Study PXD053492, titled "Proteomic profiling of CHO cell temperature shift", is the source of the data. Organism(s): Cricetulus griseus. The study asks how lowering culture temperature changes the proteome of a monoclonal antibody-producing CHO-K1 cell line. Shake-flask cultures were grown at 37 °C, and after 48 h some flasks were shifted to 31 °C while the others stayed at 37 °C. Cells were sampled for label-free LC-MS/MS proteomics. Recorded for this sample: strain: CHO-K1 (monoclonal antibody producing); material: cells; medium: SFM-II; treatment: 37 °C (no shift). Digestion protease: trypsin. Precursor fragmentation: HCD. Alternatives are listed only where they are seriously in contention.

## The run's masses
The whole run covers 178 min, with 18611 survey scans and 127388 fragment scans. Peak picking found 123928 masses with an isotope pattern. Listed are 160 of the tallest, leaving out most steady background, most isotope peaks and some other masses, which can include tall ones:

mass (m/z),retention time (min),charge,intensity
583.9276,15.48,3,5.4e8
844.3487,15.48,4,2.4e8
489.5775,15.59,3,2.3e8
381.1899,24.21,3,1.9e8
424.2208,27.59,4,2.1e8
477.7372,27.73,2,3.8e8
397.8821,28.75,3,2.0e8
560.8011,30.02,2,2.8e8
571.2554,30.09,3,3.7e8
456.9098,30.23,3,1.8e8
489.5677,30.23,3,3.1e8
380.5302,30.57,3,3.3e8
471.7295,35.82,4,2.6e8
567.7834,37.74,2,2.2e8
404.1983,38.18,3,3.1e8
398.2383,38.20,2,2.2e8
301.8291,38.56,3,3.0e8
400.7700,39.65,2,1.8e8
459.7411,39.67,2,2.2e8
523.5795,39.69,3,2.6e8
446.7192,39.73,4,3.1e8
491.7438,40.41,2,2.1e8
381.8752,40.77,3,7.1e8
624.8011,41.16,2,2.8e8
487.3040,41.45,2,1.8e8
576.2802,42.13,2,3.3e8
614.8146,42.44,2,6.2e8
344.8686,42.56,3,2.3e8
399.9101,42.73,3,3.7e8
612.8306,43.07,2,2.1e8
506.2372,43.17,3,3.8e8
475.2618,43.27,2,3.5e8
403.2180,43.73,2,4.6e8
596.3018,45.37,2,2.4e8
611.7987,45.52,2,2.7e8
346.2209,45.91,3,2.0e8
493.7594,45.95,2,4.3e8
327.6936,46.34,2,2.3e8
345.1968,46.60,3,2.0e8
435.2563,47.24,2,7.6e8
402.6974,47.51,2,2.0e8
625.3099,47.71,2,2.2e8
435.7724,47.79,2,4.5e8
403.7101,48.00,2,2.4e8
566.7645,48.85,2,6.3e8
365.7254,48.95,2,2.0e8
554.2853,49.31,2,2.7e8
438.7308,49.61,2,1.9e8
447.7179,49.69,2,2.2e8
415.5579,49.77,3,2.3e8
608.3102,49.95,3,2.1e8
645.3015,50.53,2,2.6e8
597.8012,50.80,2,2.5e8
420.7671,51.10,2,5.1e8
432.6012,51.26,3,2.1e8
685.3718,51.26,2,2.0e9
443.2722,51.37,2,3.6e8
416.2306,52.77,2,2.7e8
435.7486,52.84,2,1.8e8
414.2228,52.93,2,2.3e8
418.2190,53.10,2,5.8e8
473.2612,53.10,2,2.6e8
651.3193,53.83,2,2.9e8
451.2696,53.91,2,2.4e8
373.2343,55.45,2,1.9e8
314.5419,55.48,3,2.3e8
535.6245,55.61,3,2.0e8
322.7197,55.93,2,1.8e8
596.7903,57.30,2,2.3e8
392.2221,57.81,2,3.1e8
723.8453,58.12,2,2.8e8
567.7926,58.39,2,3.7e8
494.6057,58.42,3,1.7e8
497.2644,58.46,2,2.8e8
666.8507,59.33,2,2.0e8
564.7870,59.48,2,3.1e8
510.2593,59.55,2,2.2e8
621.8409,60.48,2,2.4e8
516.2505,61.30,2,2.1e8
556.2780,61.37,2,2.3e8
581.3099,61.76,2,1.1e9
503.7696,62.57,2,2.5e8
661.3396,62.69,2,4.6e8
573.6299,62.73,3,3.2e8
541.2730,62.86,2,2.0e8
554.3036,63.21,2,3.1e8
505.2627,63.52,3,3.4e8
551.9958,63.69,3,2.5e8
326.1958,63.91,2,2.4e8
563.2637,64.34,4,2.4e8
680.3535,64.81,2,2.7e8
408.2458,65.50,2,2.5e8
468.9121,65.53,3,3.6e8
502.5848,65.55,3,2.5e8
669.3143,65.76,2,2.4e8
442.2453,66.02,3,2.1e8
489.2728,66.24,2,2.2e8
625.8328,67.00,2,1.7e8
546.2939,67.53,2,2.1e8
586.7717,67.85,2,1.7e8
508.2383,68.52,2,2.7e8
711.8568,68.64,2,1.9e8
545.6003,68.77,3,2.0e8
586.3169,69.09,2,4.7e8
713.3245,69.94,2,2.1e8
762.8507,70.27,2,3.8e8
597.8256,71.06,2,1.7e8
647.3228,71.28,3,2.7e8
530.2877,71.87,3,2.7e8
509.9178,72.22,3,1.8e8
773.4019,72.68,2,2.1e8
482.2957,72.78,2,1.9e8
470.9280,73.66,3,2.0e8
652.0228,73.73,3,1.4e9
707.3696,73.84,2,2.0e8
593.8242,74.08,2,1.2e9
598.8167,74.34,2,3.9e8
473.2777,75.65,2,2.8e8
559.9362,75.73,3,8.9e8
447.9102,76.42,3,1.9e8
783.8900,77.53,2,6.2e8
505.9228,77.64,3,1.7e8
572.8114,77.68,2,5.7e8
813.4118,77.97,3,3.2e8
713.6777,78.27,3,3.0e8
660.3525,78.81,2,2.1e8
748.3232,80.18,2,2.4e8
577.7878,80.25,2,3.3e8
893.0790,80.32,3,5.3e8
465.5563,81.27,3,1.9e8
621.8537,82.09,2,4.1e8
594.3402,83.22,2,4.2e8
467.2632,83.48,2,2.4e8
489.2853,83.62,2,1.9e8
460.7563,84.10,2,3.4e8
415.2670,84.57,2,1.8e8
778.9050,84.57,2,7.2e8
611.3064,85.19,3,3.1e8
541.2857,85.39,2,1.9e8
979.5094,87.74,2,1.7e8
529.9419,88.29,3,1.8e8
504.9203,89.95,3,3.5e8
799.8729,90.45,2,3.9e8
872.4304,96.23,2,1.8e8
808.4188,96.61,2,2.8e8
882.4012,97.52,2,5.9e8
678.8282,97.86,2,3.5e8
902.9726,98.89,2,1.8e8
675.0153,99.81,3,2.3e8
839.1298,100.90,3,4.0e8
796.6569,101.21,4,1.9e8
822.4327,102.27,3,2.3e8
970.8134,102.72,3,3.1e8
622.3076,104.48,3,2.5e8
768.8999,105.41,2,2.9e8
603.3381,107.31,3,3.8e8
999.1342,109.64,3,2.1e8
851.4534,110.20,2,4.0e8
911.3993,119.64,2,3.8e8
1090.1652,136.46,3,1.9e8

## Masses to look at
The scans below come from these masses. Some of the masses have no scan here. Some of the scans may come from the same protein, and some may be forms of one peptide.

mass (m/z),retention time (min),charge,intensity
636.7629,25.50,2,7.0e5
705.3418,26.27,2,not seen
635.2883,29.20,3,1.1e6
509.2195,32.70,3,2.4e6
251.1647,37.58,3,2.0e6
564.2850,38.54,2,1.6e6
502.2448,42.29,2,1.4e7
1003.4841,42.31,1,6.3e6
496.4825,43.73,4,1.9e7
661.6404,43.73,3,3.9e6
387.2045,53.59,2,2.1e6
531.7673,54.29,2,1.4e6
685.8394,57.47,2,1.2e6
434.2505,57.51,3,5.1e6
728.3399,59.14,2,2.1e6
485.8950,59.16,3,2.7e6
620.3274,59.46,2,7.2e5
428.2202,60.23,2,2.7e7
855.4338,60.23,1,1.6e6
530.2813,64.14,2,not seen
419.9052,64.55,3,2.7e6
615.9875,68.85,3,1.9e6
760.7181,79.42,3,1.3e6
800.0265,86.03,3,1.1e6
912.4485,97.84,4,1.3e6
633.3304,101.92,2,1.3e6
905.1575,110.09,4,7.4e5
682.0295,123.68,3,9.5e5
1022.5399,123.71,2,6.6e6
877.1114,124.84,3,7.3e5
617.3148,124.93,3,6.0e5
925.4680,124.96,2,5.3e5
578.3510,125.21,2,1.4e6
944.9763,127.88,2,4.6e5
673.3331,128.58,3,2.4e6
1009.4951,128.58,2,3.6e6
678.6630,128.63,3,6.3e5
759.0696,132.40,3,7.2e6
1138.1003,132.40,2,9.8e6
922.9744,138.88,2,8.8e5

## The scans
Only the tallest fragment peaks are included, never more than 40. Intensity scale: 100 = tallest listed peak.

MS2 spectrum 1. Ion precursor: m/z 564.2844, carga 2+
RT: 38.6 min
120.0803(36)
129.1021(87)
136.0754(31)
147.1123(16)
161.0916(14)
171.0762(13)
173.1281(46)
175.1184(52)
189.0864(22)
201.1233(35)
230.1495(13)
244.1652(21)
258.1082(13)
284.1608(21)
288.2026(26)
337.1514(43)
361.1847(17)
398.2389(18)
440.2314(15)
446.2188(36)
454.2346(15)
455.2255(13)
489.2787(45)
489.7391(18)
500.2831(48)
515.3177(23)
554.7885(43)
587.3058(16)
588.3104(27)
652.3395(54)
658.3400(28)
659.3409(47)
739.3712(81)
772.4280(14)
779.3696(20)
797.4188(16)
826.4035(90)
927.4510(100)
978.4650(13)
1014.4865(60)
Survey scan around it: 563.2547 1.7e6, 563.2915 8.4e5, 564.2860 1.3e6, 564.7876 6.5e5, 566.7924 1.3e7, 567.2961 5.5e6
Assignments: 136.0754 [imm Y], 161.0916 [int ST-CO], 171.0762 [int ST-H2O], 173.1281 [a2+], 175.1184 [y1+], 189.0864 [int ST], 201.1233 [b2+], 284.1608 [b3-H2O+], 361.1847 [y6-H2O++], 455.2255 [y8-H2O++], 489.2787 [y4+], 652.3395 [y5+], 739.3712 [y6+], 826.4035 [y7+], 927.4510 [y8+], 1014.4865 [y9+]
ID: LSTSSYSQVR [99%]
Source protein: Proteasome activator complex subunit 4 (Psme4, A0A9J7F085)

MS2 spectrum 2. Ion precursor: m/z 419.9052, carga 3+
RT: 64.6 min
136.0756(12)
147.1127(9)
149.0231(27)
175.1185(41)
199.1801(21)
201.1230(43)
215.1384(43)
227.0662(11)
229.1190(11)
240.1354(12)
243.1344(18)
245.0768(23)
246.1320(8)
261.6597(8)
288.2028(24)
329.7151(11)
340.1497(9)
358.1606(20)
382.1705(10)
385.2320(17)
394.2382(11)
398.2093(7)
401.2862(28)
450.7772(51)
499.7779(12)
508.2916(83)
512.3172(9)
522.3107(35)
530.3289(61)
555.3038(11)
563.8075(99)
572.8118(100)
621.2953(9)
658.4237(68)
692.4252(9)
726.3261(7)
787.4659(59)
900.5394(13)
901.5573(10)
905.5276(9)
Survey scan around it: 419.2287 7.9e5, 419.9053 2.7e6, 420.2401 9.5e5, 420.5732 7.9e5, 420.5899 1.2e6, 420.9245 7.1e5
Assignments: 175.1185 [y1+], 201.1230 [int DL-CO], 215.1384 [a2+], 227.0662 [int ED-H2O], 229.1190 [int DL], 243.1344 [b2+], 245.0768 [int ED], 288.2028 [y2+], 329.7151 [y5++], 340.1497 [b3-H2O+], 358.1606 [b3+], 385.2320 [y6-H2O++], 394.2382 [y6++], 401.2862 [y3+], 450.7772 [y7++], 499.7779 [y8-NH3++], 508.2916 [y8++], 512.3172 [y4-H2O+], 530.3289 [y4+], 563.8075 [y9-H2O++], 572.8118 [y9++], 658.4237 [y5+], 787.4659 [y6+]
ID: IEDLEKEIIR [99%]
Source protein: PRKC apoptosis WT1 regulator protein isoform X2 (Pawr, A0A8C2LVC2)

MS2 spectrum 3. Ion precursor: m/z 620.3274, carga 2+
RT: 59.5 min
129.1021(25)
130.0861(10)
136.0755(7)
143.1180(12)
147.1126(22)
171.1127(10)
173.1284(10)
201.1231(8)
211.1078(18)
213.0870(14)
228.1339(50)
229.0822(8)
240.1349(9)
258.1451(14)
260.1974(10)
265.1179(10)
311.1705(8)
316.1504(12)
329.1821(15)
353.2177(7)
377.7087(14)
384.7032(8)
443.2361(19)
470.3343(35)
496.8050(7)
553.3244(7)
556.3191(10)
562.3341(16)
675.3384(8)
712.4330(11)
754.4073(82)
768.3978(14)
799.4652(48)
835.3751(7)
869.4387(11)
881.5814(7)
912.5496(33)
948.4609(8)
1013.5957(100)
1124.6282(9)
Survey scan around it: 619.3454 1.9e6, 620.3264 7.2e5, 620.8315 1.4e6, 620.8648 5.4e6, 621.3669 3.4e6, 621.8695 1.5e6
Assignments: 129.1021 [y1-H2O+], 130.0861 [y1-NH3+], 143.1180 [a2+], 147.1126 [y1+], 171.1127 [b2+], 240.1349 [b3-H2O+], 258.1451 [b3+], 316.1504 [int SLD], 329.1821 [y6++], 353.2177 [b4-H2O+], 377.7087 [y7++], 754.4073 [y7+], 869.4387 [y8+]
ID: GLSLDPPTQPSK [90%]
Source protein: Multivesicular body subunit 12A (Mvb12a, G3H4D9)
Apparently also in the isolation window: VQTLSNQPLLK, charge 2, m/z 620.86; its peaks: 228.1339 [b2+], 260.1974 [y2+], 470.3343 [y4+], 712.4330 [y6+], 799.4652 [y7+], 912.5496 [y8+], 1013.5957 [y9+]

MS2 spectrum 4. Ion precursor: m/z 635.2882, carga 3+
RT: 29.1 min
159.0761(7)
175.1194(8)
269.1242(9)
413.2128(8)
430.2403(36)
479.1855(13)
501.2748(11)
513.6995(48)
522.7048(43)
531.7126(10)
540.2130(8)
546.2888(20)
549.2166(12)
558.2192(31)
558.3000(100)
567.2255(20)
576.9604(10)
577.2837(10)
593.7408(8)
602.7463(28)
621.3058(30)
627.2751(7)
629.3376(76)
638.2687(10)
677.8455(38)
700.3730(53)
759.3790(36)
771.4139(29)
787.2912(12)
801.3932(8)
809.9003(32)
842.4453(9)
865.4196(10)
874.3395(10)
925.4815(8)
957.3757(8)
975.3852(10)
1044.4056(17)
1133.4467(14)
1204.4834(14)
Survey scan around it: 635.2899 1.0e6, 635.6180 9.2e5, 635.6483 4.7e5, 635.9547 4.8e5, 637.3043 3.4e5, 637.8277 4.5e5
Assignments: 159.0761 [int SA], 175.1194 [y1+], 413.2128 [y4-NH3+], 430.2403 [y4+], 479.1855 [b8-H2O++], 501.2748 [y5+], 522.7048 [b9-H2O++], 531.7126 [b9++], 558.2192 [b10-H2O++], 558.3000 [y6+], 567.2255 [b10++], 593.7408 [b11-H2O++], 602.7463 [b11++], 627.2751 [b5+], 629.3376 [y7+], 638.2687 [b12++], 700.3730 [y8+], 771.4139 [y9+], 787.2912 [b6+], 842.4453 [y10+], 874.3395 [b7+], 957.3757 [b8-H2O+], 975.3852 [b8+], 1044.4056 [b9-H2O+], 1133.4467 [b10+], 1204.4834 [b11+]
ID: RPEDEC(+57.02)STSAAAAGAPASR [99%]
Source protein: PRKC apoptosis WT1 regulator protein isoform X2 (Pawr, A0A8C2LVC2)

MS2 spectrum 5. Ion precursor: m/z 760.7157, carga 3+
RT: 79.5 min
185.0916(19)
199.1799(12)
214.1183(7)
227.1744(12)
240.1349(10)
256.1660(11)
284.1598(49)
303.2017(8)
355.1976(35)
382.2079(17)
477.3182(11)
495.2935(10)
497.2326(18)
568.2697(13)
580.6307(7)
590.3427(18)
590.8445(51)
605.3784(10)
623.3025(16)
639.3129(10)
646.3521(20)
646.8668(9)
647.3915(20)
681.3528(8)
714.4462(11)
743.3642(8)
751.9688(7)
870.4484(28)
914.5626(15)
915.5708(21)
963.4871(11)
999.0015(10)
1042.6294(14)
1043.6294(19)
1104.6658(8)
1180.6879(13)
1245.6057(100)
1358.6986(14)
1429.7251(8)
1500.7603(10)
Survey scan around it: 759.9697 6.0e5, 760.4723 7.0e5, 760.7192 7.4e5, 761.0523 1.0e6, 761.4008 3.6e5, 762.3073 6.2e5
Assignments: 185.0916 [b2+], 214.1183 [int AAA], 240.1349 [int PAA], 256.1660 [a3+], 284.1598 [b3+], 355.1976 [b4+], 382.2079 [int PAAAA], 495.2935 [int PAAAAI], 623.3025 [y11++], 870.4484 [y17++], 963.4871 [y19++], 999.0015 [y20++], 1245.6057 [y11+], 1358.6986 [y12+], 1429.7251 [y13+], 1500.7603 [y14+]
ID: (+42.01)-AAVAADPAAAAIPASAEEKETQR [90%]
Source protein: Ubiquitin carboxyl-terminal hydrolase (H671_xg19987, A0A061HV47)

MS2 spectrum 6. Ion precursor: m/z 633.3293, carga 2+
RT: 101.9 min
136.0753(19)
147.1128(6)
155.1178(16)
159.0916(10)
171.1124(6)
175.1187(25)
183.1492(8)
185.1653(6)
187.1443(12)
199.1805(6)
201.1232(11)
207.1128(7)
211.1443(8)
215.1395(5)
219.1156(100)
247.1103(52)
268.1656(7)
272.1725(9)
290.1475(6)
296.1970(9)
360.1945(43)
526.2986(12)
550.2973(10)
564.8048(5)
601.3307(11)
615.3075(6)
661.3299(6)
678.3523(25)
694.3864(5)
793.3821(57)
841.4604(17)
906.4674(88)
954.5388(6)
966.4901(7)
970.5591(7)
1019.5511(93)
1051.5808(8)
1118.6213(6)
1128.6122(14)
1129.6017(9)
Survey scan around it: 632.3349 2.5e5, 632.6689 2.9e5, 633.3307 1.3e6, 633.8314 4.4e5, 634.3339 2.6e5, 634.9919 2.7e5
Assignments: 175.1187 [y1+], 219.1156 [a2+], 247.1103 [b2+], 290.1475 [y2+], 296.1970 [b3-CH4SO+], 360.1945 [b3+], 550.2973 [y4+], 601.3307 [prec-CH4SO++], 661.3299 [y5-NH3+], 678.3523 [y5+], 793.3821 [y6+], 906.4674 [y7+], 1019.5511 [y8+], 1118.6213 [y9+]
ID: M(+15.99)VIIDQFIDR [99%]
Source protein: S-methyl-5'-thioadenosine phosphorylase (Mtap, A0A8C2MQT0)

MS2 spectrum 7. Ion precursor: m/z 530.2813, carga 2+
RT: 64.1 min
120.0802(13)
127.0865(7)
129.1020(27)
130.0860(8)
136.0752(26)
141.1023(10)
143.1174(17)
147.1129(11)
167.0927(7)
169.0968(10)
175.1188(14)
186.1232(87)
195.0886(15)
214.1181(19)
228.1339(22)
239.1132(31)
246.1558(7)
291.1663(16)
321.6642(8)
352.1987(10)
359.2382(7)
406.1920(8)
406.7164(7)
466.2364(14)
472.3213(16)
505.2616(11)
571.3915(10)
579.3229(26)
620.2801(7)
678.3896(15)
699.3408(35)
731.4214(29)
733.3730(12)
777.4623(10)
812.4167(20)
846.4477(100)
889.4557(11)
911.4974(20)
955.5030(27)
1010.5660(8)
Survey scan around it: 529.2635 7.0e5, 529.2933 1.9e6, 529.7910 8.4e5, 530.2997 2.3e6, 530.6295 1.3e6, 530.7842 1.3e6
Assignments: 175.1188 [y1+], 186.1232 [a2+], 214.1181 [b2+], 246.1558 [y2+], 359.2382 [y3+], 472.3213 [y4+], 571.3915 [y5+], 731.4214 [y6+], 846.4477 [y7+]
ID: NVDC(+57.02)VLLAR [99%]
Source protein: S-methyl-5'-thioadenosine phosphorylase (Mtap, A0A8C2MQT0)

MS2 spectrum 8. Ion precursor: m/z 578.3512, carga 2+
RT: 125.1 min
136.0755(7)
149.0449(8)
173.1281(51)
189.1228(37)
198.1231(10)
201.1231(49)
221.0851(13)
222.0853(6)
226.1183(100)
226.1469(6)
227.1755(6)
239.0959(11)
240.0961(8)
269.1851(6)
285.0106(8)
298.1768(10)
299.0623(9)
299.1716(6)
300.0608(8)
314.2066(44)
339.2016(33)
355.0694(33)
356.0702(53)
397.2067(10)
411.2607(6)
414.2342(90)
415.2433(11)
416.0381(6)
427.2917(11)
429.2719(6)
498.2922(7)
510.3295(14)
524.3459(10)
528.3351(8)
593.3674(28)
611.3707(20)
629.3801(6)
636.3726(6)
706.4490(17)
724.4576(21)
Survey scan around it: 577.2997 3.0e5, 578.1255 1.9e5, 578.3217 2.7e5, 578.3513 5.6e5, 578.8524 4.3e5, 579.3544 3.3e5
Assignments: 173.1281 [a2+], 189.1228 [y2+], 198.1231 [int PQ-CO], 201.1231 [b2+], 226.1183 [int PQ], 227.1755 [int LL], 299.1716 [y3-H2O+], 314.2066 [b3+], 339.2016 [int IPQ], 397.2067 [y4-NH3+], 414.2342 [y4+], 427.2917 [b4+], 429.2719 [int LLTT], 510.3295 [b5-H2O+], 528.3351 [b5+], 611.3707 [b6-H2O+], 629.3801 [b6+], 724.4576 [b7-H2O+]
ID: SLLLTTIPQIG [99%]
Source protein: S-methyl-5'-thioadenosine phosphorylase (Mtap, A0A8C2MQT0)

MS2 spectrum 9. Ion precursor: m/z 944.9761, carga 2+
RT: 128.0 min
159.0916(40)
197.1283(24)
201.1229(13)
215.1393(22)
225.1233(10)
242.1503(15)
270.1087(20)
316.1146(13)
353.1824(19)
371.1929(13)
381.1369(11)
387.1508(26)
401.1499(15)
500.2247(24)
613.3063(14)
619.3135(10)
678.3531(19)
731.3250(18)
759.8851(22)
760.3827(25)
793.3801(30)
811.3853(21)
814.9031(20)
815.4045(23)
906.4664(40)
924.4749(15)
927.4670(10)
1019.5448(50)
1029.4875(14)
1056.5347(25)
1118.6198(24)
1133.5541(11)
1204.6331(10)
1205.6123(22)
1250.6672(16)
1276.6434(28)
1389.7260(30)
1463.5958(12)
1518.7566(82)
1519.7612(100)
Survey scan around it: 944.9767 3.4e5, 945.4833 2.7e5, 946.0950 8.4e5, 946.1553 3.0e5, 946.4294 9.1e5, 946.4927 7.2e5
Relative to scan 6, the neutral mass is about 623.29 Da heavier. The peaks in common include that scan's y5+, y6+, y7+, y8+ and y9+.
Assignments: 215.1393 [a2+], 225.1233 [b2-H2O+], 270.1087 [int PGD], 353.1824 [b3-H2O+], 371.1929 [b3+], 401.1499 [int PGDM], 678.3531 [y5+], 759.8851 [y13++], 760.3827 [y13++ 13C], 793.3801 [y6+], 814.9031 [y14-H2O++], 815.4045 [y14-NH3++], 906.4664 [y7+], 1019.5448 [y8+], 1118.6198 [y9+], 1518.7566 [y13+], 1519.7612 [y13+ 13C]
ID: EIQPGDMVIIDQFIDR [90%]
Source protein: S-methyl-5'-thioadenosine phosphorylase (Mtap, A0A8C2MQT0)

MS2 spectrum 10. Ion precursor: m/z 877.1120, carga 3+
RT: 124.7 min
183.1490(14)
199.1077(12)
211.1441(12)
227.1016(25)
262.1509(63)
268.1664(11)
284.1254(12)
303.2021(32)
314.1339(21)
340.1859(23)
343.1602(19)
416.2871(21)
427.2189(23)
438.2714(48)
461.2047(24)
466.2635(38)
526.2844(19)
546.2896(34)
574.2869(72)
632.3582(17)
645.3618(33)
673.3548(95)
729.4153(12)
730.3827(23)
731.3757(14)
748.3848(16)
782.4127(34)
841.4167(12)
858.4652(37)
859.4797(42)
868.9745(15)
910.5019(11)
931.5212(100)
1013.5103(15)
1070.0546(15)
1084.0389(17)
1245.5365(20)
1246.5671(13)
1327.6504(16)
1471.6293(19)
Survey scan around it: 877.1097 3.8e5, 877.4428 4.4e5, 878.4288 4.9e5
Assignments: 343.1602 [b3+], 910.5019 [y8+], 1013.5103 [y18++], 1070.0546 [y19++]
ID: DLNFLEDSPSLKDIMLVNQPSPR picked at isotope +1 [50%]; or something unlisted [50%]
Source protein: non-specific serine/threonine protein kinase (Sik2, A0A9J7JKJ1), if the peptide is right

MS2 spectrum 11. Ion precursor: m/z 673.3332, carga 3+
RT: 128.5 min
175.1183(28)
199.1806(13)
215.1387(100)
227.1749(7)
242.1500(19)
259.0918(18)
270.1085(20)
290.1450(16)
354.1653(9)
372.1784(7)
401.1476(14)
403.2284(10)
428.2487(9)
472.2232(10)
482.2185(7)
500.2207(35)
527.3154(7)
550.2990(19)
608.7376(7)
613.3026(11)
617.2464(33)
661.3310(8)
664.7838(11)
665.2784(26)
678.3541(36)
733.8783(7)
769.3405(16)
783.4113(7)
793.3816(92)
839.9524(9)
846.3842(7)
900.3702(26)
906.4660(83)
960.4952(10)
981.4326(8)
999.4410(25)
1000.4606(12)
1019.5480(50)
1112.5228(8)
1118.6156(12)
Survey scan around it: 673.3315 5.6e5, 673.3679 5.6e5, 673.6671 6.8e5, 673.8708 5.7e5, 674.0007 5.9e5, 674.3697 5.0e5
Relative to scan 9, this peptide measures about 129.04 Da heavier. The peaks in common include that scan's y5+, y6+, y7+, y8+ and y9+.
Assignments: 175.1183 [y1+], 199.1806 [int II-CO], 227.1749 [int II], 242.1500 [int IQ], 259.0918 [b2+], 270.1085 [int PGD], 290.1450 [y2+], 354.1653 [b3-H2O+], 372.1784 [b3+], 401.1476 [int PGDM], 403.2284 [y3+], 482.2185 [b4-H2O+], 550.2990 [y4+], 613.3026 [int PGDMVI], 661.3310 [y5-NH3+], 678.3541 [y5+], 769.3405 [b7+], 793.3816 [y6+], 900.3702 [b8+], 906.4660 [y7+], 981.4326 [b9-H2O+], 999.4410 [b9+], 1019.5480 [y8+], 1112.5228 [b10+], 1118.6156 [y9+]
ID: EEIQPGDMVIIDQFIDR [99%]
Source protein: S-methyl-5'-thioadenosine phosphorylase (Mtap, A0A8C2MQT0)

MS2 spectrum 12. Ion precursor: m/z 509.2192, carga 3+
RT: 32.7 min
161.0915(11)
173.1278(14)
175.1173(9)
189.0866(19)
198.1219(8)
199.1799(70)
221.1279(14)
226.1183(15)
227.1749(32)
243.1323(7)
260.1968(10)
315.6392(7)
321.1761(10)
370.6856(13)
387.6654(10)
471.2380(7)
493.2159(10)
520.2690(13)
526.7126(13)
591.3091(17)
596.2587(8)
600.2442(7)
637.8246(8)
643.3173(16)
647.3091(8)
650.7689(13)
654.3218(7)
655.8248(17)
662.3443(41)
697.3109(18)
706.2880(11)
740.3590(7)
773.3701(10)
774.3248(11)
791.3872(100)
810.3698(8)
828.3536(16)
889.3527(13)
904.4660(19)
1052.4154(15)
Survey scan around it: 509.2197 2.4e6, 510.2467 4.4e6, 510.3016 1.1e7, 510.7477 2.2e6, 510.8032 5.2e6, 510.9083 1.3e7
Assignments: 175.1173 [y1+], 198.1219 [a2+], 226.1183 [b2+], 315.6392 [y5++], 387.6654 [y7++], 493.2159 [y4+], 526.7126 [y9++], 600.2442 [y10++], 650.7689 [y11++], 706.2880 [y12-NH3++], 774.3248 [y7+], 889.3527 [y8+], 1052.4154 [y9+]
ID: PQTFYDGSHC(+57.02)SAR [99%]
Source protein: S-methyl-5'-thioadenosine phosphorylase (Mtap, A0A8C2MQT0)

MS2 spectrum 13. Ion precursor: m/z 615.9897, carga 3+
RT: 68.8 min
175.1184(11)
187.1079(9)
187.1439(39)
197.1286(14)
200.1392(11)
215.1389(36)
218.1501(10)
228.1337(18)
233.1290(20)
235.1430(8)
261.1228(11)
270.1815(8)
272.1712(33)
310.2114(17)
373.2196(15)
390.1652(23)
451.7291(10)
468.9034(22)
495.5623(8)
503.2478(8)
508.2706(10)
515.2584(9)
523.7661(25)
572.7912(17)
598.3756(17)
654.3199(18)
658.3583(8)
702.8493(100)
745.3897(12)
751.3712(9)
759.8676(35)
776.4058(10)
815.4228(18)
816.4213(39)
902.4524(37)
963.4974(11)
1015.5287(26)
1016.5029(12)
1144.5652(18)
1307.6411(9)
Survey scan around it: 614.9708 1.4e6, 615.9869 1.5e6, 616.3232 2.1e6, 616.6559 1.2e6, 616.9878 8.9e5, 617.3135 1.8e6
Assignments: 175.1184 [y1+], 187.1439 [a2+], 197.1286 [b2-H2O+], 200.1392 [int IN-CO], 215.1389 [b2+], 228.1337 [int IN], 233.1290 [int PY-CO], 261.1228 [int PY], 310.2114 [b3-H2O+], 373.2196 [y3+], 390.1652 [int PYE], 451.7291 [y8++], 503.2478 [int PYEI], 508.2706 [y9++], 572.7912 [y10++], 598.3756 [y5+], 654.3199 [y11++], 702.8493 [y12++], 759.8676 [y13++], 815.4228 [y7+], 816.4213 [y14++], 902.4524 [y8+], 1015.5287 [y9+], 1144.5652 [y10+], 1307.6411 [y11+]
ID: LTINPYEISGC(+57.02)PKPTR [99%]
Source protein: Proteasome activator complex subunit 4 (Psme4, A0A9J7F085)
Apparently also in the isolation window: GVLFASGQNLAR, charge 2, m/z 616.84; its peaks: 270.1815 [b3+], 658.3583 [y6+], 745.3897 [y7+], 963.4974 [y9+]

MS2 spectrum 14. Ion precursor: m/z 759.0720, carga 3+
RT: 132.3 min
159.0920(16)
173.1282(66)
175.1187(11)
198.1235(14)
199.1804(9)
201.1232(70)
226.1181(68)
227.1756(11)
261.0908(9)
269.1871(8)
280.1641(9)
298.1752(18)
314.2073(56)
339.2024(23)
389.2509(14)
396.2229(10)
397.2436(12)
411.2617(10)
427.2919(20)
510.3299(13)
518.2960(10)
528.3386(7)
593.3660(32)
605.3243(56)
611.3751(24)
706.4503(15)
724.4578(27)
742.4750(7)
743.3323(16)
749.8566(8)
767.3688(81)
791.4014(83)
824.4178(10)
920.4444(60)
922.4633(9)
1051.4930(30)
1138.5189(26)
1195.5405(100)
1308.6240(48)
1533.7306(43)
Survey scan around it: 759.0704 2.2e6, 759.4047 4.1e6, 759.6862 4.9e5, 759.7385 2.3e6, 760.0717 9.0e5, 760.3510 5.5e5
Compared with scan 8, the neutral mass is about 1119.51 Da heavier. Recurring here: that scan's b2+, b3+, b4+ and b5+. Shifted by that mass: scan 8's y2+ to 1308.6240 (y11+ here), y4+ to 1533.7306 (y13+ here).
Assignments: 159.0920 [imm W], 173.1282 [a2+], 175.1187 [y1+], 198.1235 [int PQ-CO], 199.1804 [int LL-CO], 201.1232 [b2+], 226.1181 [int PQ], 227.1756 [int LL], 261.0908 [int ME], 314.2073 [b3+], 339.2024 [int IPQ], 389.2509 [y3+], 396.2229 [int PQIG], 427.2919 [b4+], 510.3299 [b5-H2O+], 518.2960 [y4+], 528.3386 [b5+], 605.3243 [y5+], 611.3751 [b6-H2O+], 724.4578 [b7-H2O+], 742.4750 [b7+], 767.3688 [y13++], 791.4014 [y6+], 920.4444 [y7+], 1051.4930 [y8+], 1138.5189 [y9+], 1195.5405 [y10+], 1308.6240 [y11+], 1533.7306 [y13+]
ID: SLLLTTIPQIGSMEWSETLR [99%]
Source protein: S-methyl-5'-thioadenosine phosphorylase (Mtap, A0A8C2MQT0)

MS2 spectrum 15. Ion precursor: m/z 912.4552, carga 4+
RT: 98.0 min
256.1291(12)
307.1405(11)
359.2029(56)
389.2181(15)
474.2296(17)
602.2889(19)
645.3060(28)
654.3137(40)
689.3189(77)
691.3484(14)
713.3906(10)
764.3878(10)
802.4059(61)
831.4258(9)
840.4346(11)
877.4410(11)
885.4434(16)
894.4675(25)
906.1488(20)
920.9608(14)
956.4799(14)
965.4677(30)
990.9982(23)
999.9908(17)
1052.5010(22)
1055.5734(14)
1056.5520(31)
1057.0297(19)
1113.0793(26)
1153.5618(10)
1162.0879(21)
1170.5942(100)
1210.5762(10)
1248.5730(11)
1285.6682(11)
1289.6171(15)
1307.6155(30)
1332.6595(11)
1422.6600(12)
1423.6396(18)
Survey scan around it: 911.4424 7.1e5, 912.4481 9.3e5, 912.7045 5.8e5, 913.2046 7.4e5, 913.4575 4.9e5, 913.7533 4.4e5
Assignments: 256.1291 [int PGT], 359.2029 [y3+], 474.2296 [y4+], 602.2889 [y5+], 645.3060 [y12-H2O++], 654.3137 [y12++], 689.3189 [y6+], 691.3484 [b12-NH3++], 713.3906 [b6+], 802.4059 [y7+], 885.4434 [b15++], 920.9608 [b16++], 956.4799 [b17++], 965.4677 [y8+], 990.9982 [b18-H2O++], 999.9908 [b18++], 1052.5010 [y9+], 1113.0793 [b20++], 1153.5618 [y10+], 1162.0879 [b21-NH3++], 1170.5942 [b21++], 1210.5762 [y11+], 1289.6171 [y12-H2O+], 1307.6155 [y12+], 1332.6595 [b25-H2O++], 1422.6600 [y13+]
ID: KREDAITQQNTIQNEAASLLDPGTSYLSQDPSR [99%]
Source protein: PRKC apoptosis WT1 regulator protein isoform X2 (Pawr, A0A8C2LVC2)

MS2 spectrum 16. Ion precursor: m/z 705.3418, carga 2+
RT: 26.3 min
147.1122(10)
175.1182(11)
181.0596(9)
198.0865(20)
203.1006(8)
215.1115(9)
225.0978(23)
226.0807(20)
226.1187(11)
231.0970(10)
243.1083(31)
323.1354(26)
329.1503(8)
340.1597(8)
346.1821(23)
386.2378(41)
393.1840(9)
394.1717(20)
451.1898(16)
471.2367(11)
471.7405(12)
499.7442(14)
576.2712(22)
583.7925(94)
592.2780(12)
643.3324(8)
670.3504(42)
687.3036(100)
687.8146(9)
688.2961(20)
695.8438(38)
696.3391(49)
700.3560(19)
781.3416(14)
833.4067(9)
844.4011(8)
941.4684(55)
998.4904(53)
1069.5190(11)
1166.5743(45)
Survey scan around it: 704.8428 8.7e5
Assignments: 147.1122 [y1+], 215.1115 [a2+], 225.0978 [b2-H2O+], 226.0807 [b2-NH3+], 226.1187 [int PAG], 243.1083 [b2+], 323.1354 [b3-NH3+], 340.1597 [b3+], 386.2378 [y4+], 393.1840 [b4-H2O+], 394.1717 [b4-NH3+], 451.1898 [b5-NH3+], 471.2367 [y11++], 471.7405 [y11++ 13C], 499.7442 [y12++], 583.7925 [y14++], 643.3324 [y7+], 695.8438 [prec-H2O++], 696.3391 [prec-NH3++], 700.3560 [y8+], 844.4011 [y10+], 941.4684 [y11+], 998.4904 [y12+], 1069.5190 [y13+], 1166.5743 [y14+]
ID: QNPAGPGSGAGEPAAK picked at isotope +1 [99%]
Source protein: PRKC apoptosis WT1 regulator protein isoform X2 (Pawr, A0A8C2LVC2)

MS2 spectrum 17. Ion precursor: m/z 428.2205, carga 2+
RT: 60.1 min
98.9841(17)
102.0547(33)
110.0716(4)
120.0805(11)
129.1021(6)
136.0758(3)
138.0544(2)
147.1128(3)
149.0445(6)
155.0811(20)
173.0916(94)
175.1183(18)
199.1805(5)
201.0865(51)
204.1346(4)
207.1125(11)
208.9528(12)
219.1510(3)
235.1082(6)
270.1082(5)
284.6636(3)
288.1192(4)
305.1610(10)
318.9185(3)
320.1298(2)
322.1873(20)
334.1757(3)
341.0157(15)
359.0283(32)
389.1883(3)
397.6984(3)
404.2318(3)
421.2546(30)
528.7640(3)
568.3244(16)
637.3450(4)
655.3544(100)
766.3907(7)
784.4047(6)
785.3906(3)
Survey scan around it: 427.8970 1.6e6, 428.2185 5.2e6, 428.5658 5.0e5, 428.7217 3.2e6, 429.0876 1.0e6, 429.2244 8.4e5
Assignments: 102.0547 [imm E], 120.0805 [imm F], 173.0916 [a2+], 175.1183 [y1+], 201.0865 [b2+], 207.1125 [int SF-CO], 235.1082 [int SF], 270.1082 [b3-H2O+], 284.6636 [y4++], 288.1192 [b3+], 305.1610 [y2-NH3+], 322.1873 [y2+], 334.1757 [int SFV], 404.2318 [y3-NH3+], 421.2546 [y3+], 568.3244 [y4+], 637.3450 [y5-H2O+], 655.3544 [y5+], 766.3907 [y6-H2O+], 784.4047 [y6+]
ID: AESFVFR [99%]
Source protein: S-methyl-5'-thioadenosine phosphorylase (Mtap, A0A8C2MQT0)

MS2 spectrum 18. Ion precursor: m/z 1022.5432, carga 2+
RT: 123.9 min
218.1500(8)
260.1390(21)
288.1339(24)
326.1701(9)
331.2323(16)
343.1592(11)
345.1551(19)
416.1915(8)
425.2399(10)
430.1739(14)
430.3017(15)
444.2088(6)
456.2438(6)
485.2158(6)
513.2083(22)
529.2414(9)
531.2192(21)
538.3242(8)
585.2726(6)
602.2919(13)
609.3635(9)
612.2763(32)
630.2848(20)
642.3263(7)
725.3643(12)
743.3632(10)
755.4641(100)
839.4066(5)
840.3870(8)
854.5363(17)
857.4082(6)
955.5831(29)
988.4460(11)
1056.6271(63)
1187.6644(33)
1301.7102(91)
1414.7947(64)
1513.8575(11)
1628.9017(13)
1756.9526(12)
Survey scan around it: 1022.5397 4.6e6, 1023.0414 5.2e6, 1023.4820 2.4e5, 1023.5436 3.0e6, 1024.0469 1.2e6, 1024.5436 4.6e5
Assignments: 218.1500 [y2+], 260.1390 [a2+], 288.1339 [b2+], 326.1701 [int VPE], 331.2323 [y3+], 343.1592 [int GADV], 345.1551 [b3+], 416.1915 [b4+], 425.2399 [int VPEV], 430.1739 [int WGAD], 430.3017 [y4+], 513.2083 [b5-H2O+], 531.2192 [b5+], 538.3242 [int PEVVL], 602.2919 [a6+], 609.3635 [int PEVVLA], 612.2763 [b6-H2O+], 630.2848 [b6+], 725.3643 [b7-H2O+], 743.3632 [b7+], 755.4641 [y7+], 839.4066 [b8-H2O+], 840.3870 [b8-NH3+], 854.5363 [y8+], 857.4082 [b8+], 955.5831 [y9+], 988.4460 [b9+], 1056.6271 [y10+], 1187.6644 [y11+], 1301.7102 [y12+], 1414.7947 [y13+], 1513.8575 [y14+], 1628.9017 [y15+], 1756.9526 [y17+]
ID: TWGADVINMTTVPEVVLAK [99%]
Source protein: S-methyl-5'-thioadenosine phosphorylase (Mtap, A0A8C2MQT0)

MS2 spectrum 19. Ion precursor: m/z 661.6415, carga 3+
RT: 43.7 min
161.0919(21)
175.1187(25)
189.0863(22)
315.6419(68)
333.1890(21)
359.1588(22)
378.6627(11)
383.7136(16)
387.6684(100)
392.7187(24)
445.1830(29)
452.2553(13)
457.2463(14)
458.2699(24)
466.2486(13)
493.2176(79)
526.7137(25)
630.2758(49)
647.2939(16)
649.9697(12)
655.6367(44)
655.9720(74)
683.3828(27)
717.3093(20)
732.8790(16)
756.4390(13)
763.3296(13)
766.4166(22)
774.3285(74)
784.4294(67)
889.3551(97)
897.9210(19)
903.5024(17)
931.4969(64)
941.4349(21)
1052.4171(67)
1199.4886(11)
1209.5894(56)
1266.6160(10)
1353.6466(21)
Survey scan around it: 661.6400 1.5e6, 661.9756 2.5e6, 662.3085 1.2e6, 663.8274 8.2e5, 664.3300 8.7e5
Against scan 12, the neutral mass is about 457.27 Da heavier. Recurring here: that scan's y1+, y4+, y5++, y7+, y7++, y8+, y9+ and y9++. Moved by the same mass: that scan's b2+ to 683.3828 (b6+ here).
Assignments: 161.0919 [a2+], 175.1187 [y1+], 189.0863 [b2+], 315.6419 [y5++], 333.1890 [y3+], 359.1588 [y6++], 378.6627 [y7-H2O++], 383.7136 [b7-H2O++], 387.6684 [y7++], 392.7187 [b7++], 445.1830 [y8++], 457.2463 [b8-H2O++], 458.2699 [b4+], 466.2486 [b8++], 493.2176 [y4+], 526.7137 [y9++], 630.2758 [y5+], 655.6367 [prec-H2O+++], 655.9720 [prec-NH3+++], 683.3828 [b6+], 717.3093 [y6+], 756.4390 [a7+], 763.3296 [y13++], 766.4166 [b7-H2O+], 774.3285 [y7+], 784.4294 [b7+], 889.3551 [y8+], 897.9210 [y15++], 903.5024 [a8+], 931.4969 [b8+], 941.4349 [y16++], 1052.4171 [y9+], 1199.4886 [y10+], 1209.5894 [b10+], 1266.6160 [b11+], 1353.6466 [b12+]
ID: TSLRPQTFYDGSHC(+57.02)SAR [99%]
Source protein: S-methyl-5'-thioadenosine phosphorylase (Mtap, A0A8C2MQT0)

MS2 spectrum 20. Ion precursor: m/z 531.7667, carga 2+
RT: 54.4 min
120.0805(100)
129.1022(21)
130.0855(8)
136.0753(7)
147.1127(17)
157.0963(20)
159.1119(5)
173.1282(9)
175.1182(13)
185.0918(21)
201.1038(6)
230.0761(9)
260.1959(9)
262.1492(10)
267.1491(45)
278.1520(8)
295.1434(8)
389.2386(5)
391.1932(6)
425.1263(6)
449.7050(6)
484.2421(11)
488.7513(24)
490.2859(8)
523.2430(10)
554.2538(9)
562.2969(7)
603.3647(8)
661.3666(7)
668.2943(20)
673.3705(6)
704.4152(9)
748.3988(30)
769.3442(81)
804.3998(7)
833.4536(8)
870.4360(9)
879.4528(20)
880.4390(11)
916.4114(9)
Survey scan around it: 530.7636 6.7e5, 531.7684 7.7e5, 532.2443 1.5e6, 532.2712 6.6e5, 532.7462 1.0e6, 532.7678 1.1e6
Assignments: 129.1022 [y1-H2O+], 130.0855 [y1-NH3+], 147.1127 [y1+], 230.0761 [b2+], 260.1959 [y2+], 389.2386 [y3+], 490.2859 [y4+], 603.3647 [y5+], 704.4152 [y6+], 833.4536 [y7+], 916.4114 [b8+]
ID: DNETLTELK [90%]
Source protein: Tropomodulin 3 (Tmod3, A0A8C2M4F0)
Apparently also in the isolation window: FFTNYESR, charge 2, m/z 532.24; its peaks: 175.1182 [y1+], 262.1492 [y2+], 295.1434 [b2+], 391.1932 [y3+], 554.2538 [y4+], 668.2943 [y5+], 769.3442 [y6+]

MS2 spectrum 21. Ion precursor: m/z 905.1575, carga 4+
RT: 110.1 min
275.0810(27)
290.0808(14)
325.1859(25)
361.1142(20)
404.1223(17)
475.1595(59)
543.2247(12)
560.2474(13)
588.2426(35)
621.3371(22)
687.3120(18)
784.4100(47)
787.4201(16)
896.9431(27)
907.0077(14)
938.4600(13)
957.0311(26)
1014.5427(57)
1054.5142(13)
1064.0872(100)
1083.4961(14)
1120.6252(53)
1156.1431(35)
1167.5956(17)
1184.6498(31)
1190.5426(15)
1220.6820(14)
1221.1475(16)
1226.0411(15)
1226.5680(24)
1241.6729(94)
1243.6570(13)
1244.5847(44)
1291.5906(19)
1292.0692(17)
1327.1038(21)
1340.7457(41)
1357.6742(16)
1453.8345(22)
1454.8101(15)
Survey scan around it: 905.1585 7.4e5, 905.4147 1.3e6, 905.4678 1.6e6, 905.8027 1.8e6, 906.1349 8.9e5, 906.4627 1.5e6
Assignments: 1190.5426 [y20++], 1226.0411 [y21++], 1291.5906 [y22++], 1327.1038 [y23++]
ID: EAGIC(+57.02)YASIAMATDYDC(+57.02)WKEHEEAVSVDGVLK [60%]; or something unlisted [40%]
Source protein: S-methyl-5'-thioadenosine phosphorylase (Mtap, A0A8C2MQT0), if the peptide is right
Apparently also in the isolation window: GGC(+57.02)EAIVDTGTSLLVGPVDEVKELQK, charge 3, m/z 905.46; its peaks: 275.0810 [b3+], 404.1223 [b4+], 475.1595 [b5+], 588.2426 [b6+], 687.3120 [b7+], 1184.6498 [y10+], 1241.6729 [y11+], 1340.7457 [y12+], 1453.8345 [y13+]

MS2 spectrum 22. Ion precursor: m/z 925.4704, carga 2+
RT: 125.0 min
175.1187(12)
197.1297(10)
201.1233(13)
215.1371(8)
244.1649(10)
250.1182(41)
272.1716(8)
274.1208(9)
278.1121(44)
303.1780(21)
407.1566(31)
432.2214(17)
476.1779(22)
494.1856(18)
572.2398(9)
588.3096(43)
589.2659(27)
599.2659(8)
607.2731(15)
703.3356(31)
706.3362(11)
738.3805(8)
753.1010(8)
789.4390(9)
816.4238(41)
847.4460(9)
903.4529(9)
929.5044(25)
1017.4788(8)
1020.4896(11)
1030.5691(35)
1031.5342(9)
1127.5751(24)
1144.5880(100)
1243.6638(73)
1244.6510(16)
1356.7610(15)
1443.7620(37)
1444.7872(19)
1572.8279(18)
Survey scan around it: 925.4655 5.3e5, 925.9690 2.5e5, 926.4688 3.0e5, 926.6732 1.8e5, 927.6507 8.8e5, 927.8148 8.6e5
Assignments: 175.1187 [y1+], 197.1297 [int TL-H2O], 201.1233 [int SL], 215.1371 [int TL], 250.1182 [a2+], 278.1121 [b2+], 303.1780 [y2+], 407.1566 [b3+], 432.2214 [y3+], 476.1779 [b4-H2O+], 494.1856 [b4+], 588.3096 [y5+], 589.2659 [b5-H2O+], 607.2731 [b5+], 703.3356 [y6+], 706.3362 [b6+], 816.4238 [y7+], 929.5044 [y8+], 1017.4788 [b9-NH3+], 1030.5691 [y9+], 1127.5751 [y10-NH3+], 1144.5880 [y10+], 1243.6638 [y11+], 1356.7610 [y12+], 1443.7620 [y13+], 1572.8279 [y14+]
ID: NYESLVNTLLDGVEQR [99%]
Source protein: Proteasome activator complex subunit 4 (Psme4, A0A9J7F085)

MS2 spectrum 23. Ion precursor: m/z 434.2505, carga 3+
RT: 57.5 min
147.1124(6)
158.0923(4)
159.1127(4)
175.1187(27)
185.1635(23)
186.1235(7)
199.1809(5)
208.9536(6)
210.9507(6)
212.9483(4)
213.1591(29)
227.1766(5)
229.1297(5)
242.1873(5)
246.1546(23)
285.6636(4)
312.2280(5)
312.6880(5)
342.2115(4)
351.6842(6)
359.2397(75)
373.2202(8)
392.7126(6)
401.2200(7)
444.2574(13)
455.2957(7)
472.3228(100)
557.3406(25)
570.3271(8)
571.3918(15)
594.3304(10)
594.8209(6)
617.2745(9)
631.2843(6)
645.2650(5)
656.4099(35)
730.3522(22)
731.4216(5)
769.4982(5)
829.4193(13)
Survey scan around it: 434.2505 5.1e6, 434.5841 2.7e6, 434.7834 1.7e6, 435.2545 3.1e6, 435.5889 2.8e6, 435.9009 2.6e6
Relative to scan 7, this peptide measures about 241.18 Da heavier. Recurring here: that scan's y1+, y2+, y3+, y4+, y5+ and y6+. Moved by the same mass: that scan's b2+ to 455.2957 (b4+ here).
Assignments: 158.0923 [y1-NH3+], 175.1187 [y1+], 199.1809 [int LL-CO], 227.1766 [int LL], 229.1297 [y2-NH3+], 242.1873 [b2+], 246.1546 [y2+], 285.6636 [b5++], 342.2115 [y3-NH3+], 359.2397 [y3+], 455.2957 [b4+], 472.3228 [y4+], 570.3271 [b5+], 571.3918 [y5+], 594.3304 [y10++], 730.3522 [b6+], 731.4216 [y6+], 829.4193 [b7+]
ID: IKNVDC(+57.02)VLLAR [99%]
Source protein: S-methyl-5'-thioadenosine phosphorylase (Mtap, A0A8C2MQT0)
Apparently also in the isolation window: VLVLAPTR, charge 2, m/z 434.78; its peaks: 213.1591 [b2+], 312.2280 [b3+], 373.2202 [y3+], 444.2574 [y4+], 557.3406 [y5+], 656.4099 [y6+]

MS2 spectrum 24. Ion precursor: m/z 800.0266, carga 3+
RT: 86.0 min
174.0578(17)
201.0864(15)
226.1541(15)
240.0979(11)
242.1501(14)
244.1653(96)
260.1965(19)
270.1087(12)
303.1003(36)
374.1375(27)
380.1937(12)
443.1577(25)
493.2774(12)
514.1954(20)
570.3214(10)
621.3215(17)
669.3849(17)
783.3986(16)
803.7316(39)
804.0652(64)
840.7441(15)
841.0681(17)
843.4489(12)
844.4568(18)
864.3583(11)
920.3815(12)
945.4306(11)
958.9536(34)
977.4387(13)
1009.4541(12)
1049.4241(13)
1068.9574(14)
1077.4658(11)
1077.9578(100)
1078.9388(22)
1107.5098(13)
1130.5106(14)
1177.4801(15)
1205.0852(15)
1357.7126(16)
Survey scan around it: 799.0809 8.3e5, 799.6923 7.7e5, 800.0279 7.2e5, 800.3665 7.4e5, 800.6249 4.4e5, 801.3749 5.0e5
Assignments: 226.1541 [y2-H2O+], 244.1653 [y2+], 920.3815 [b8+], 1049.4241 [b9+], 1068.9574 [b18-NH3++], 1077.4658 [b18++], 1107.5098 [y9+], 1177.4801 [b10+]
ID: SREDMTEAEQIVYDHFSDPK picked at isotope +1 [90%]
Source protein: Proteasome activator complex subunit 4 (Psme4, A0A9J7F085)

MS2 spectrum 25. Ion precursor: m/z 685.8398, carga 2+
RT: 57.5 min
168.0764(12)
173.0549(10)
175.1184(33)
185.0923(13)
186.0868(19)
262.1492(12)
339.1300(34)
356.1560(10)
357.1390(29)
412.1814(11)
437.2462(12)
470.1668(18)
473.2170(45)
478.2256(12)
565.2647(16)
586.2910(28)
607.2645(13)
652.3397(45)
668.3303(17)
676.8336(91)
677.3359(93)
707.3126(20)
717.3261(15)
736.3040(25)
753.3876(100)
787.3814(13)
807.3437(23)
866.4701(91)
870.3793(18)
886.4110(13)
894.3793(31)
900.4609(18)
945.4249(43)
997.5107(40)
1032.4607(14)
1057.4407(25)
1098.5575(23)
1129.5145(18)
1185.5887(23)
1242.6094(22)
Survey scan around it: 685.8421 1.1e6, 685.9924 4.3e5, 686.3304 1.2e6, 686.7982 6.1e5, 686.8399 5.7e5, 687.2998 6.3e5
Assignments: none made
ID: none found

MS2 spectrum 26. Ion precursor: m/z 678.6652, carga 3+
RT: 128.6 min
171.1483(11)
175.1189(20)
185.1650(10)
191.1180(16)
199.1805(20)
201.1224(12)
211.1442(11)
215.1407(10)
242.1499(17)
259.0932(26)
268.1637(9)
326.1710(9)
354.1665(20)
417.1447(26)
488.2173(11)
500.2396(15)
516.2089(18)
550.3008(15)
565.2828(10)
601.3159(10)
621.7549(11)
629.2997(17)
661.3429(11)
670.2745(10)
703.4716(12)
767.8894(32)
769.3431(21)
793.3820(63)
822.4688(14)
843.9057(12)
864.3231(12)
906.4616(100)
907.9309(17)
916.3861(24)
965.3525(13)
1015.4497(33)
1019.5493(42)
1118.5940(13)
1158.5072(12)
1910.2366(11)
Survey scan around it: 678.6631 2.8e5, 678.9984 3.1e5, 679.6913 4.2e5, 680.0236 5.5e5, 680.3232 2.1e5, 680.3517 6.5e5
Relative to scan 11, this peptide measures about 16.00 Da heavier. Shared peaks include scan 11's b2+, b7+, y1+, y4+, y6+, y7+ and y8+. Shifted by that mass: that scan's b8+ to 916.3861, b9+ to 1015.4497.
Assignments: 175.1189 [y1+], 242.1499 [int IQ], 259.0932 [b2+], 354.1665 [b3-H2O+], 417.1447 [int PGDM(+15.99)], 500.2396 [b4+], 550.3008 [y4+], 629.2997 [int PGDM(+15.99)VI], 661.3429 [y5-NH3+], 767.8894 [y13++], 769.3431 [b7+], 793.3820 [y6+], 906.4616 [y7+], 916.3861 [b8+], 1015.4497 [b9+], 1019.5493 [y8+]
ID: EEIQPGDM(+15.99)VIIDQFIDR [99%]
Source protein: S-methyl-5'-thioadenosine phosphorylase (Mtap, A0A8C2MQT0)

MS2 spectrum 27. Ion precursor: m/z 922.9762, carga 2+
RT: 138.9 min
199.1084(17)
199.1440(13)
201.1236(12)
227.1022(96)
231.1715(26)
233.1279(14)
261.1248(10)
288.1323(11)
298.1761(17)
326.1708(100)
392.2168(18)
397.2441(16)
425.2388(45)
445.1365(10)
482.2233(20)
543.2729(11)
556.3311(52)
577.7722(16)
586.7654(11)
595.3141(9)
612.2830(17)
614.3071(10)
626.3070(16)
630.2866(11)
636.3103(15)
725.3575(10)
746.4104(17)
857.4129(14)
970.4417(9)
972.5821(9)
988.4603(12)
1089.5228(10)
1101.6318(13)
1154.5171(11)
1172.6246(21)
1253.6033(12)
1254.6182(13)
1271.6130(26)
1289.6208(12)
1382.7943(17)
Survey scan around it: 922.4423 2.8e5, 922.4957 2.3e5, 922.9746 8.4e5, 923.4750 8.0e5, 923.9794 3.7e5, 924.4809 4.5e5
Against scan 18, this peptide measures about 199.13 Da lighter. Shared peaks include that scan's b2+, b6+, b8+ and b9+. Moved by the same mass: that scan's y4+ to 231.1715 (y2+ here), y7+ to 556.3311 (y5+ here).
Assignments: 231.1715 [y2+], 288.1323 [b2+], 298.1761 [int TVP], 326.1708 [int VPE], 425.2388 [int VPEV], 556.3311 [y5+], 612.2830 [b6-H2O+], 630.2866 [b6+], 725.3575 [b7-H2O+], 857.4129 [b8+], 970.4417 [b9-H2O+], 988.4603 [b9+], 1089.5228 [b10+], 1271.6130 [b12-H2O+], 1289.6208 [b12+]
ID: TWGADVINMTTVPEVVL [90%]
Source protein: S-methyl-5'-thioadenosine phosphorylase (Mtap, A0A8C2MQT0)

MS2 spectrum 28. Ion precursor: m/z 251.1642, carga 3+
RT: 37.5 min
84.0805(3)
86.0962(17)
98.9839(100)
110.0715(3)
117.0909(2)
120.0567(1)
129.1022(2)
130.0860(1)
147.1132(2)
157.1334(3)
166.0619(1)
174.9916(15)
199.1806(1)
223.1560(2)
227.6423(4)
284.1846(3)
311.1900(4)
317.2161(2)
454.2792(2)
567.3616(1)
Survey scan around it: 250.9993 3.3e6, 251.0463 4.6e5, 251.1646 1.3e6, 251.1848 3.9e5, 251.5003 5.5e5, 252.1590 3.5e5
Assignments: 84.0805 [imm K-NH3], 86.0962 [imm L/I], 110.0715 [imm H], 129.1022 [y1-H2O+], 130.0860 [y1-NH3+], 147.1132 [y1+], 157.1334 [a2+], 227.6423 [y4++], 284.1846 [y5++], 317.2161 [y3+], 454.2792 [y4+], 567.3616 [y5+]
ID: AILHLGK [98%]
Source protein: Protein HTATIP2 (H671_3g10108, A0A061IB05)

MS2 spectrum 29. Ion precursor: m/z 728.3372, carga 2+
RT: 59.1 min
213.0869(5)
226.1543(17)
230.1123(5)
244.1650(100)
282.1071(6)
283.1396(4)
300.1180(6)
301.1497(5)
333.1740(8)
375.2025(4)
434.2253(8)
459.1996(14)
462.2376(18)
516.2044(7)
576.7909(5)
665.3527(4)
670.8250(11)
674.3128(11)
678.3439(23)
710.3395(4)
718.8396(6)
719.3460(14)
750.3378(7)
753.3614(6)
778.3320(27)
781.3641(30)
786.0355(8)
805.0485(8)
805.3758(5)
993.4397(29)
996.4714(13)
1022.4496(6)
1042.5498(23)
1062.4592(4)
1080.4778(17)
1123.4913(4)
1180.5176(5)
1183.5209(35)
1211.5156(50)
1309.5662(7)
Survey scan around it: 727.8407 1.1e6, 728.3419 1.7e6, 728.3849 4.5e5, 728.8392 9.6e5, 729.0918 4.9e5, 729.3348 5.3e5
Assignments: 333.1740 [y3+], 434.2253 [y4+], 516.2044 [b4+], 670.8250 [y11++], 678.3439 [y6+], 719.3460 [prec-H2O++], 750.3378 [a6+], 778.3320 [b6+], 1022.4496 [b8+], 1123.4913 [b9+], 1180.5176 [b10+], 1309.5662 [b11+]
ID: DREDYVPFTGEK [99%]
Source protein: Tropomodulin 3 (Tmod3, A0A8C2M4F0)

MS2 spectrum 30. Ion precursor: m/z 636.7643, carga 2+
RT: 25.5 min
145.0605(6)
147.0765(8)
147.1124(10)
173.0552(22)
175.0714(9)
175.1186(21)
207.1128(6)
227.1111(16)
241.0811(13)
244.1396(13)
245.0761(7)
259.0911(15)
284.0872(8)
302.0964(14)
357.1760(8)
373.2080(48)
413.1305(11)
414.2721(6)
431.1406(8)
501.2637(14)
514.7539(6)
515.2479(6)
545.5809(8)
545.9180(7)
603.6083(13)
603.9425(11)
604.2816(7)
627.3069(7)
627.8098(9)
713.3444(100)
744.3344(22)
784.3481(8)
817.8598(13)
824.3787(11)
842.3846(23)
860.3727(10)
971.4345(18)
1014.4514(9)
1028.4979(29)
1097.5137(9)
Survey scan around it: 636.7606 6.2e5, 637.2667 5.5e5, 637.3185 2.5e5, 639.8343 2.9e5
Assignments: 145.0605 [a2+], 147.1124 [y1+], 173.0552 [b2+], 241.0811 [int EE-H2O], 245.0761 [int DE], 259.0911 [int EE], 284.0872 [b3-H2O+], 302.0964 [b3+], 357.1760 [y7++], 373.2080 [y3+], 413.1305 [b4-H2O+], 431.1406 [b4+], 501.2637 [y5+], 713.3444 [y7+], 824.3787 [y8-H2O+], 842.3846 [y8+], 971.4345 [y9+]
ID: GDEEEPDGAPEK [99%]
Source protein: PRKC apoptosis WT1 regulator protein isoform X2 (Pawr, A0A8C2LVC2)

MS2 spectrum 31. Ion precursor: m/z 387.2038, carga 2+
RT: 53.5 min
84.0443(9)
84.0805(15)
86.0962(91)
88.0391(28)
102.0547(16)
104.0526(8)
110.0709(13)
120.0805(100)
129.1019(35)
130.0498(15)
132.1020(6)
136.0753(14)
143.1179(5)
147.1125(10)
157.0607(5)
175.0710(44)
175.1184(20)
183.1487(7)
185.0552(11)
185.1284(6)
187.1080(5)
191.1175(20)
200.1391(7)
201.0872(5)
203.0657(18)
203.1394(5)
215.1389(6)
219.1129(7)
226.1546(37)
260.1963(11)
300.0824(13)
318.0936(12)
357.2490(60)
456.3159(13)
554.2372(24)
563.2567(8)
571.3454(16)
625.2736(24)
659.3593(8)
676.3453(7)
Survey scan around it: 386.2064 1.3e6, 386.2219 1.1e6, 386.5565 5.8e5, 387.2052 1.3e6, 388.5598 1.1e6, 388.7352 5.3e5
Assignments: 84.0805 [imm K-NH3], 86.0962 [imm L/I], 88.0391 [a1+], 132.1020 [y1+], 175.0710 [a2+], 185.0552 [b2-H2O+], 203.0657 [b2+], 226.1546 [int PK], 260.1963 [y2+], 300.0824 [b3-H2O+], 318.0936 [b3+], 357.2490 [y3+], 456.3159 [y4+], 571.3454 [y5+], 625.2736 [b6-NH3+]
ID: DSDVPKL [99%]
Source protein: Protein HTATIP2 (H671_3g10108, A0A061IB05)

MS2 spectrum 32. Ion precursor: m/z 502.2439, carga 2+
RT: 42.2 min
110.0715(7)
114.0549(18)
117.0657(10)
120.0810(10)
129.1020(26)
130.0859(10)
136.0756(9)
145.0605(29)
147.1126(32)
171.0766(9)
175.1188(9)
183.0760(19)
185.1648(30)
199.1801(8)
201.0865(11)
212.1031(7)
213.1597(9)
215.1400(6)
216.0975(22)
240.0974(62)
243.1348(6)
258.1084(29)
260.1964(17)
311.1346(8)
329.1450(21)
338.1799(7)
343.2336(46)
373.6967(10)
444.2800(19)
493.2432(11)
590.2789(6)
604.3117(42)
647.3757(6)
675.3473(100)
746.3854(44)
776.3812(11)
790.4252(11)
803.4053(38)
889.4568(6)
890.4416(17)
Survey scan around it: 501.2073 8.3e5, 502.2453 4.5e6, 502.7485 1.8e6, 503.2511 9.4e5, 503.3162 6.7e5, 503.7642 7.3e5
Assignments: 114.0549 [b1+], 117.0657 [int SG-CO], 129.1020 [y1-H2O+], 130.0859 [y1-NH3+], 145.0605 [int SG], 147.1126 [y1+], 183.0760 [b2-H2O+], 201.0865 [b2+], 216.0975 [int SGA], 240.0974 [b3-H2O+], 258.1084 [b3+], 311.1346 [b4-H2O+], 329.1450 [b4+], 338.1799 [y6++], 343.2336 [y3+], 373.6967 [y7++], 444.2800 [y4+], 493.2432 [prec-H2O++], 604.3117 [y5+], 675.3473 [y6+], 746.3854 [y7+], 803.4053 [y8+], 890.4416 [y9+]
ID: (+42.01)-ASGAAC(+57.02)TPVK [99%]
Source protein: S-methyl-5'-thioadenosine phosphorylase (Mtap, A0A8C2MQT0)

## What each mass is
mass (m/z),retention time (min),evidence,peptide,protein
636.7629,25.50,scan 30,GDEEEPDGAPEK,Pawr
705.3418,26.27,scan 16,QNPAGPGSGAGEPAAK picked at isotope +1,Pawr
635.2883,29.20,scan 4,RPEDEC(+57.02)STSAAAAGAPASR,Pawr
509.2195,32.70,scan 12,PQTFYDGSHC(+57.02)SAR,Mtap
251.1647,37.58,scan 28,AILHLGK,Protein HTATIP2 (A0A061IB05)
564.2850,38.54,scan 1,LSTSSYSQVR,Psme4
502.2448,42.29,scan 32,(+42.01)-ASGAAC(+57.02)TPVK,Mtap
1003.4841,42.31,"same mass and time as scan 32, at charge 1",(+42.01)-ASGAAC(+57.02)TPVK,Mtap
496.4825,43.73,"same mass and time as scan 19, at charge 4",TSLRPQTFYDGSHC(+57.02)SAR,Mtap
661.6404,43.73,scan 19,TSLRPQTFYDGSHC(+57.02)SAR,Mtap
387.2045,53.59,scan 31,DSDVPKL,Protein HTATIP2 (A0A061IB05)
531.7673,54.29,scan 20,DNETLTELK,Tmod3
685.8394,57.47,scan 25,unknown,-
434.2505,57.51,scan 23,IKNVDC(+57.02)VLLAR,Mtap
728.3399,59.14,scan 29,DREDYVPFTGEK,Tmod3
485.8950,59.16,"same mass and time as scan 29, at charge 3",DREDYVPFTGEK,Tmod3
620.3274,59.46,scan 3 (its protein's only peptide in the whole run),GLSLDPPTQPSK,Mvb12a (rests on one peptide)
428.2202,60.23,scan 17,AESFVFR,Mtap
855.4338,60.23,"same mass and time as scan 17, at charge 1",AESFVFR,Mtap
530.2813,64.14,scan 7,NVDC(+57.02)VLLAR,Mtap
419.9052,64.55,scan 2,IEDLEKEIIR,Pawr
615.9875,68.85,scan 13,LTINPYEISGC(+57.02)PKPTR,Psme4
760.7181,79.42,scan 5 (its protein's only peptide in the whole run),(+42.01)-AAVAADPAAAAIPASAEEKETQR,Ubiquitin carboxyl-terminal hydrolase (A0A061HV47) (rests on one peptide)
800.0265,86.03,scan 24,SREDMTEAEQIVYDHFSDPK picked at isotope +1,Psme4
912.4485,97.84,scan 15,KREDAITQQNTIQNEAASLLDPGTSYLSQDPSR,Pawr
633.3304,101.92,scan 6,M(+15.99)VIIDQFIDR,Mtap
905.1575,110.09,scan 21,EAGIC(+57.02)YASIAMATDYDC(+57.02)WKEHEEAVSVDGVLK (uncertain),"Mtap, if the peptide is right"
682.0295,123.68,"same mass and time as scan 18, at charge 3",TWGADVINMTTVPEVVLAK,Mtap
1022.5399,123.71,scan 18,TWGADVINMTTVPEVVLAK,Mtap
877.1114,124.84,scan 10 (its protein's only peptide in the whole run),DLNFLEDSPSLKDIMLVNQPSPR picked at isotope +1 (only a guess),"Sik2, if the peptide is right (rests on one peptide)"
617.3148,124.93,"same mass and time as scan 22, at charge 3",NYESLVNTLLDGVEQR,Psme4
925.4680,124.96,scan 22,NYESLVNTLLDGVEQR,Psme4
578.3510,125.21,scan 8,SLLLTTIPQIG,Mtap
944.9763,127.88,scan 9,EIQPGDMVIIDQFIDR,Mtap
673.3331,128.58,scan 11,EEIQPGDMVIIDQFIDR,Mtap
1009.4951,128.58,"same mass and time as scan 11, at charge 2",EEIQPGDMVIIDQFIDR,Mtap
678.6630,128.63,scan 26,EEIQPGDM(+15.99)VIIDQFIDR,Mtap
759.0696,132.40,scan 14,SLLLTTIPQIGSMEWSETLR,Mtap
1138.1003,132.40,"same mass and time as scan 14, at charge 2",SLLLTTIPQIGSMEWSETLR,Mtap
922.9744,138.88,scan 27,TWGADVINMTTVPEVVL,Mtap

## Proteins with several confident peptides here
- Scans 1, 13, 22 and 24: 4 peptides of Proteasome activator complex subunit 4 (Psme4, A0A9J7F085). These scans cover residues 996-1005, 1164-1179, 1244-1259 and 1320-1339 of its 1865 residues.
- Scans 2, 4, 15, 16 and 30: 5 peptides of PRKC apoptosis WT1 regulator protein isoform X2 (Pawr, A0A8C2LVC2). These scans cover residues 30-45, 98-128, 180-212 and 264-273 of its 332 residues.
- Scans 6, 7, 8, 9, 11, 12, 14, 17, 18, 19, 23, 26, 27 and 32: 13 peptides of S-methyl-5'-thioadenosine phosphorylase (Mtap, A0A8C2MQT0). These scans cover residues 2-11, 50-60, 100-133, 181-206 and 249-268 of its 283 residues. Scan 21 may belong here too.
- Scans 20 and 29: 2 peptides of Tropomodulin 3 (Tmod3, A0A8C2M4F0). These scans cover residues 82-93 and 281-289 of its 352 residues.
- Scans 28 and 31: 2 peptides of Protein HTATIP2 (H671_3g10108, A0A061IB05). These scans cover residues 262-275 of its 476 residues.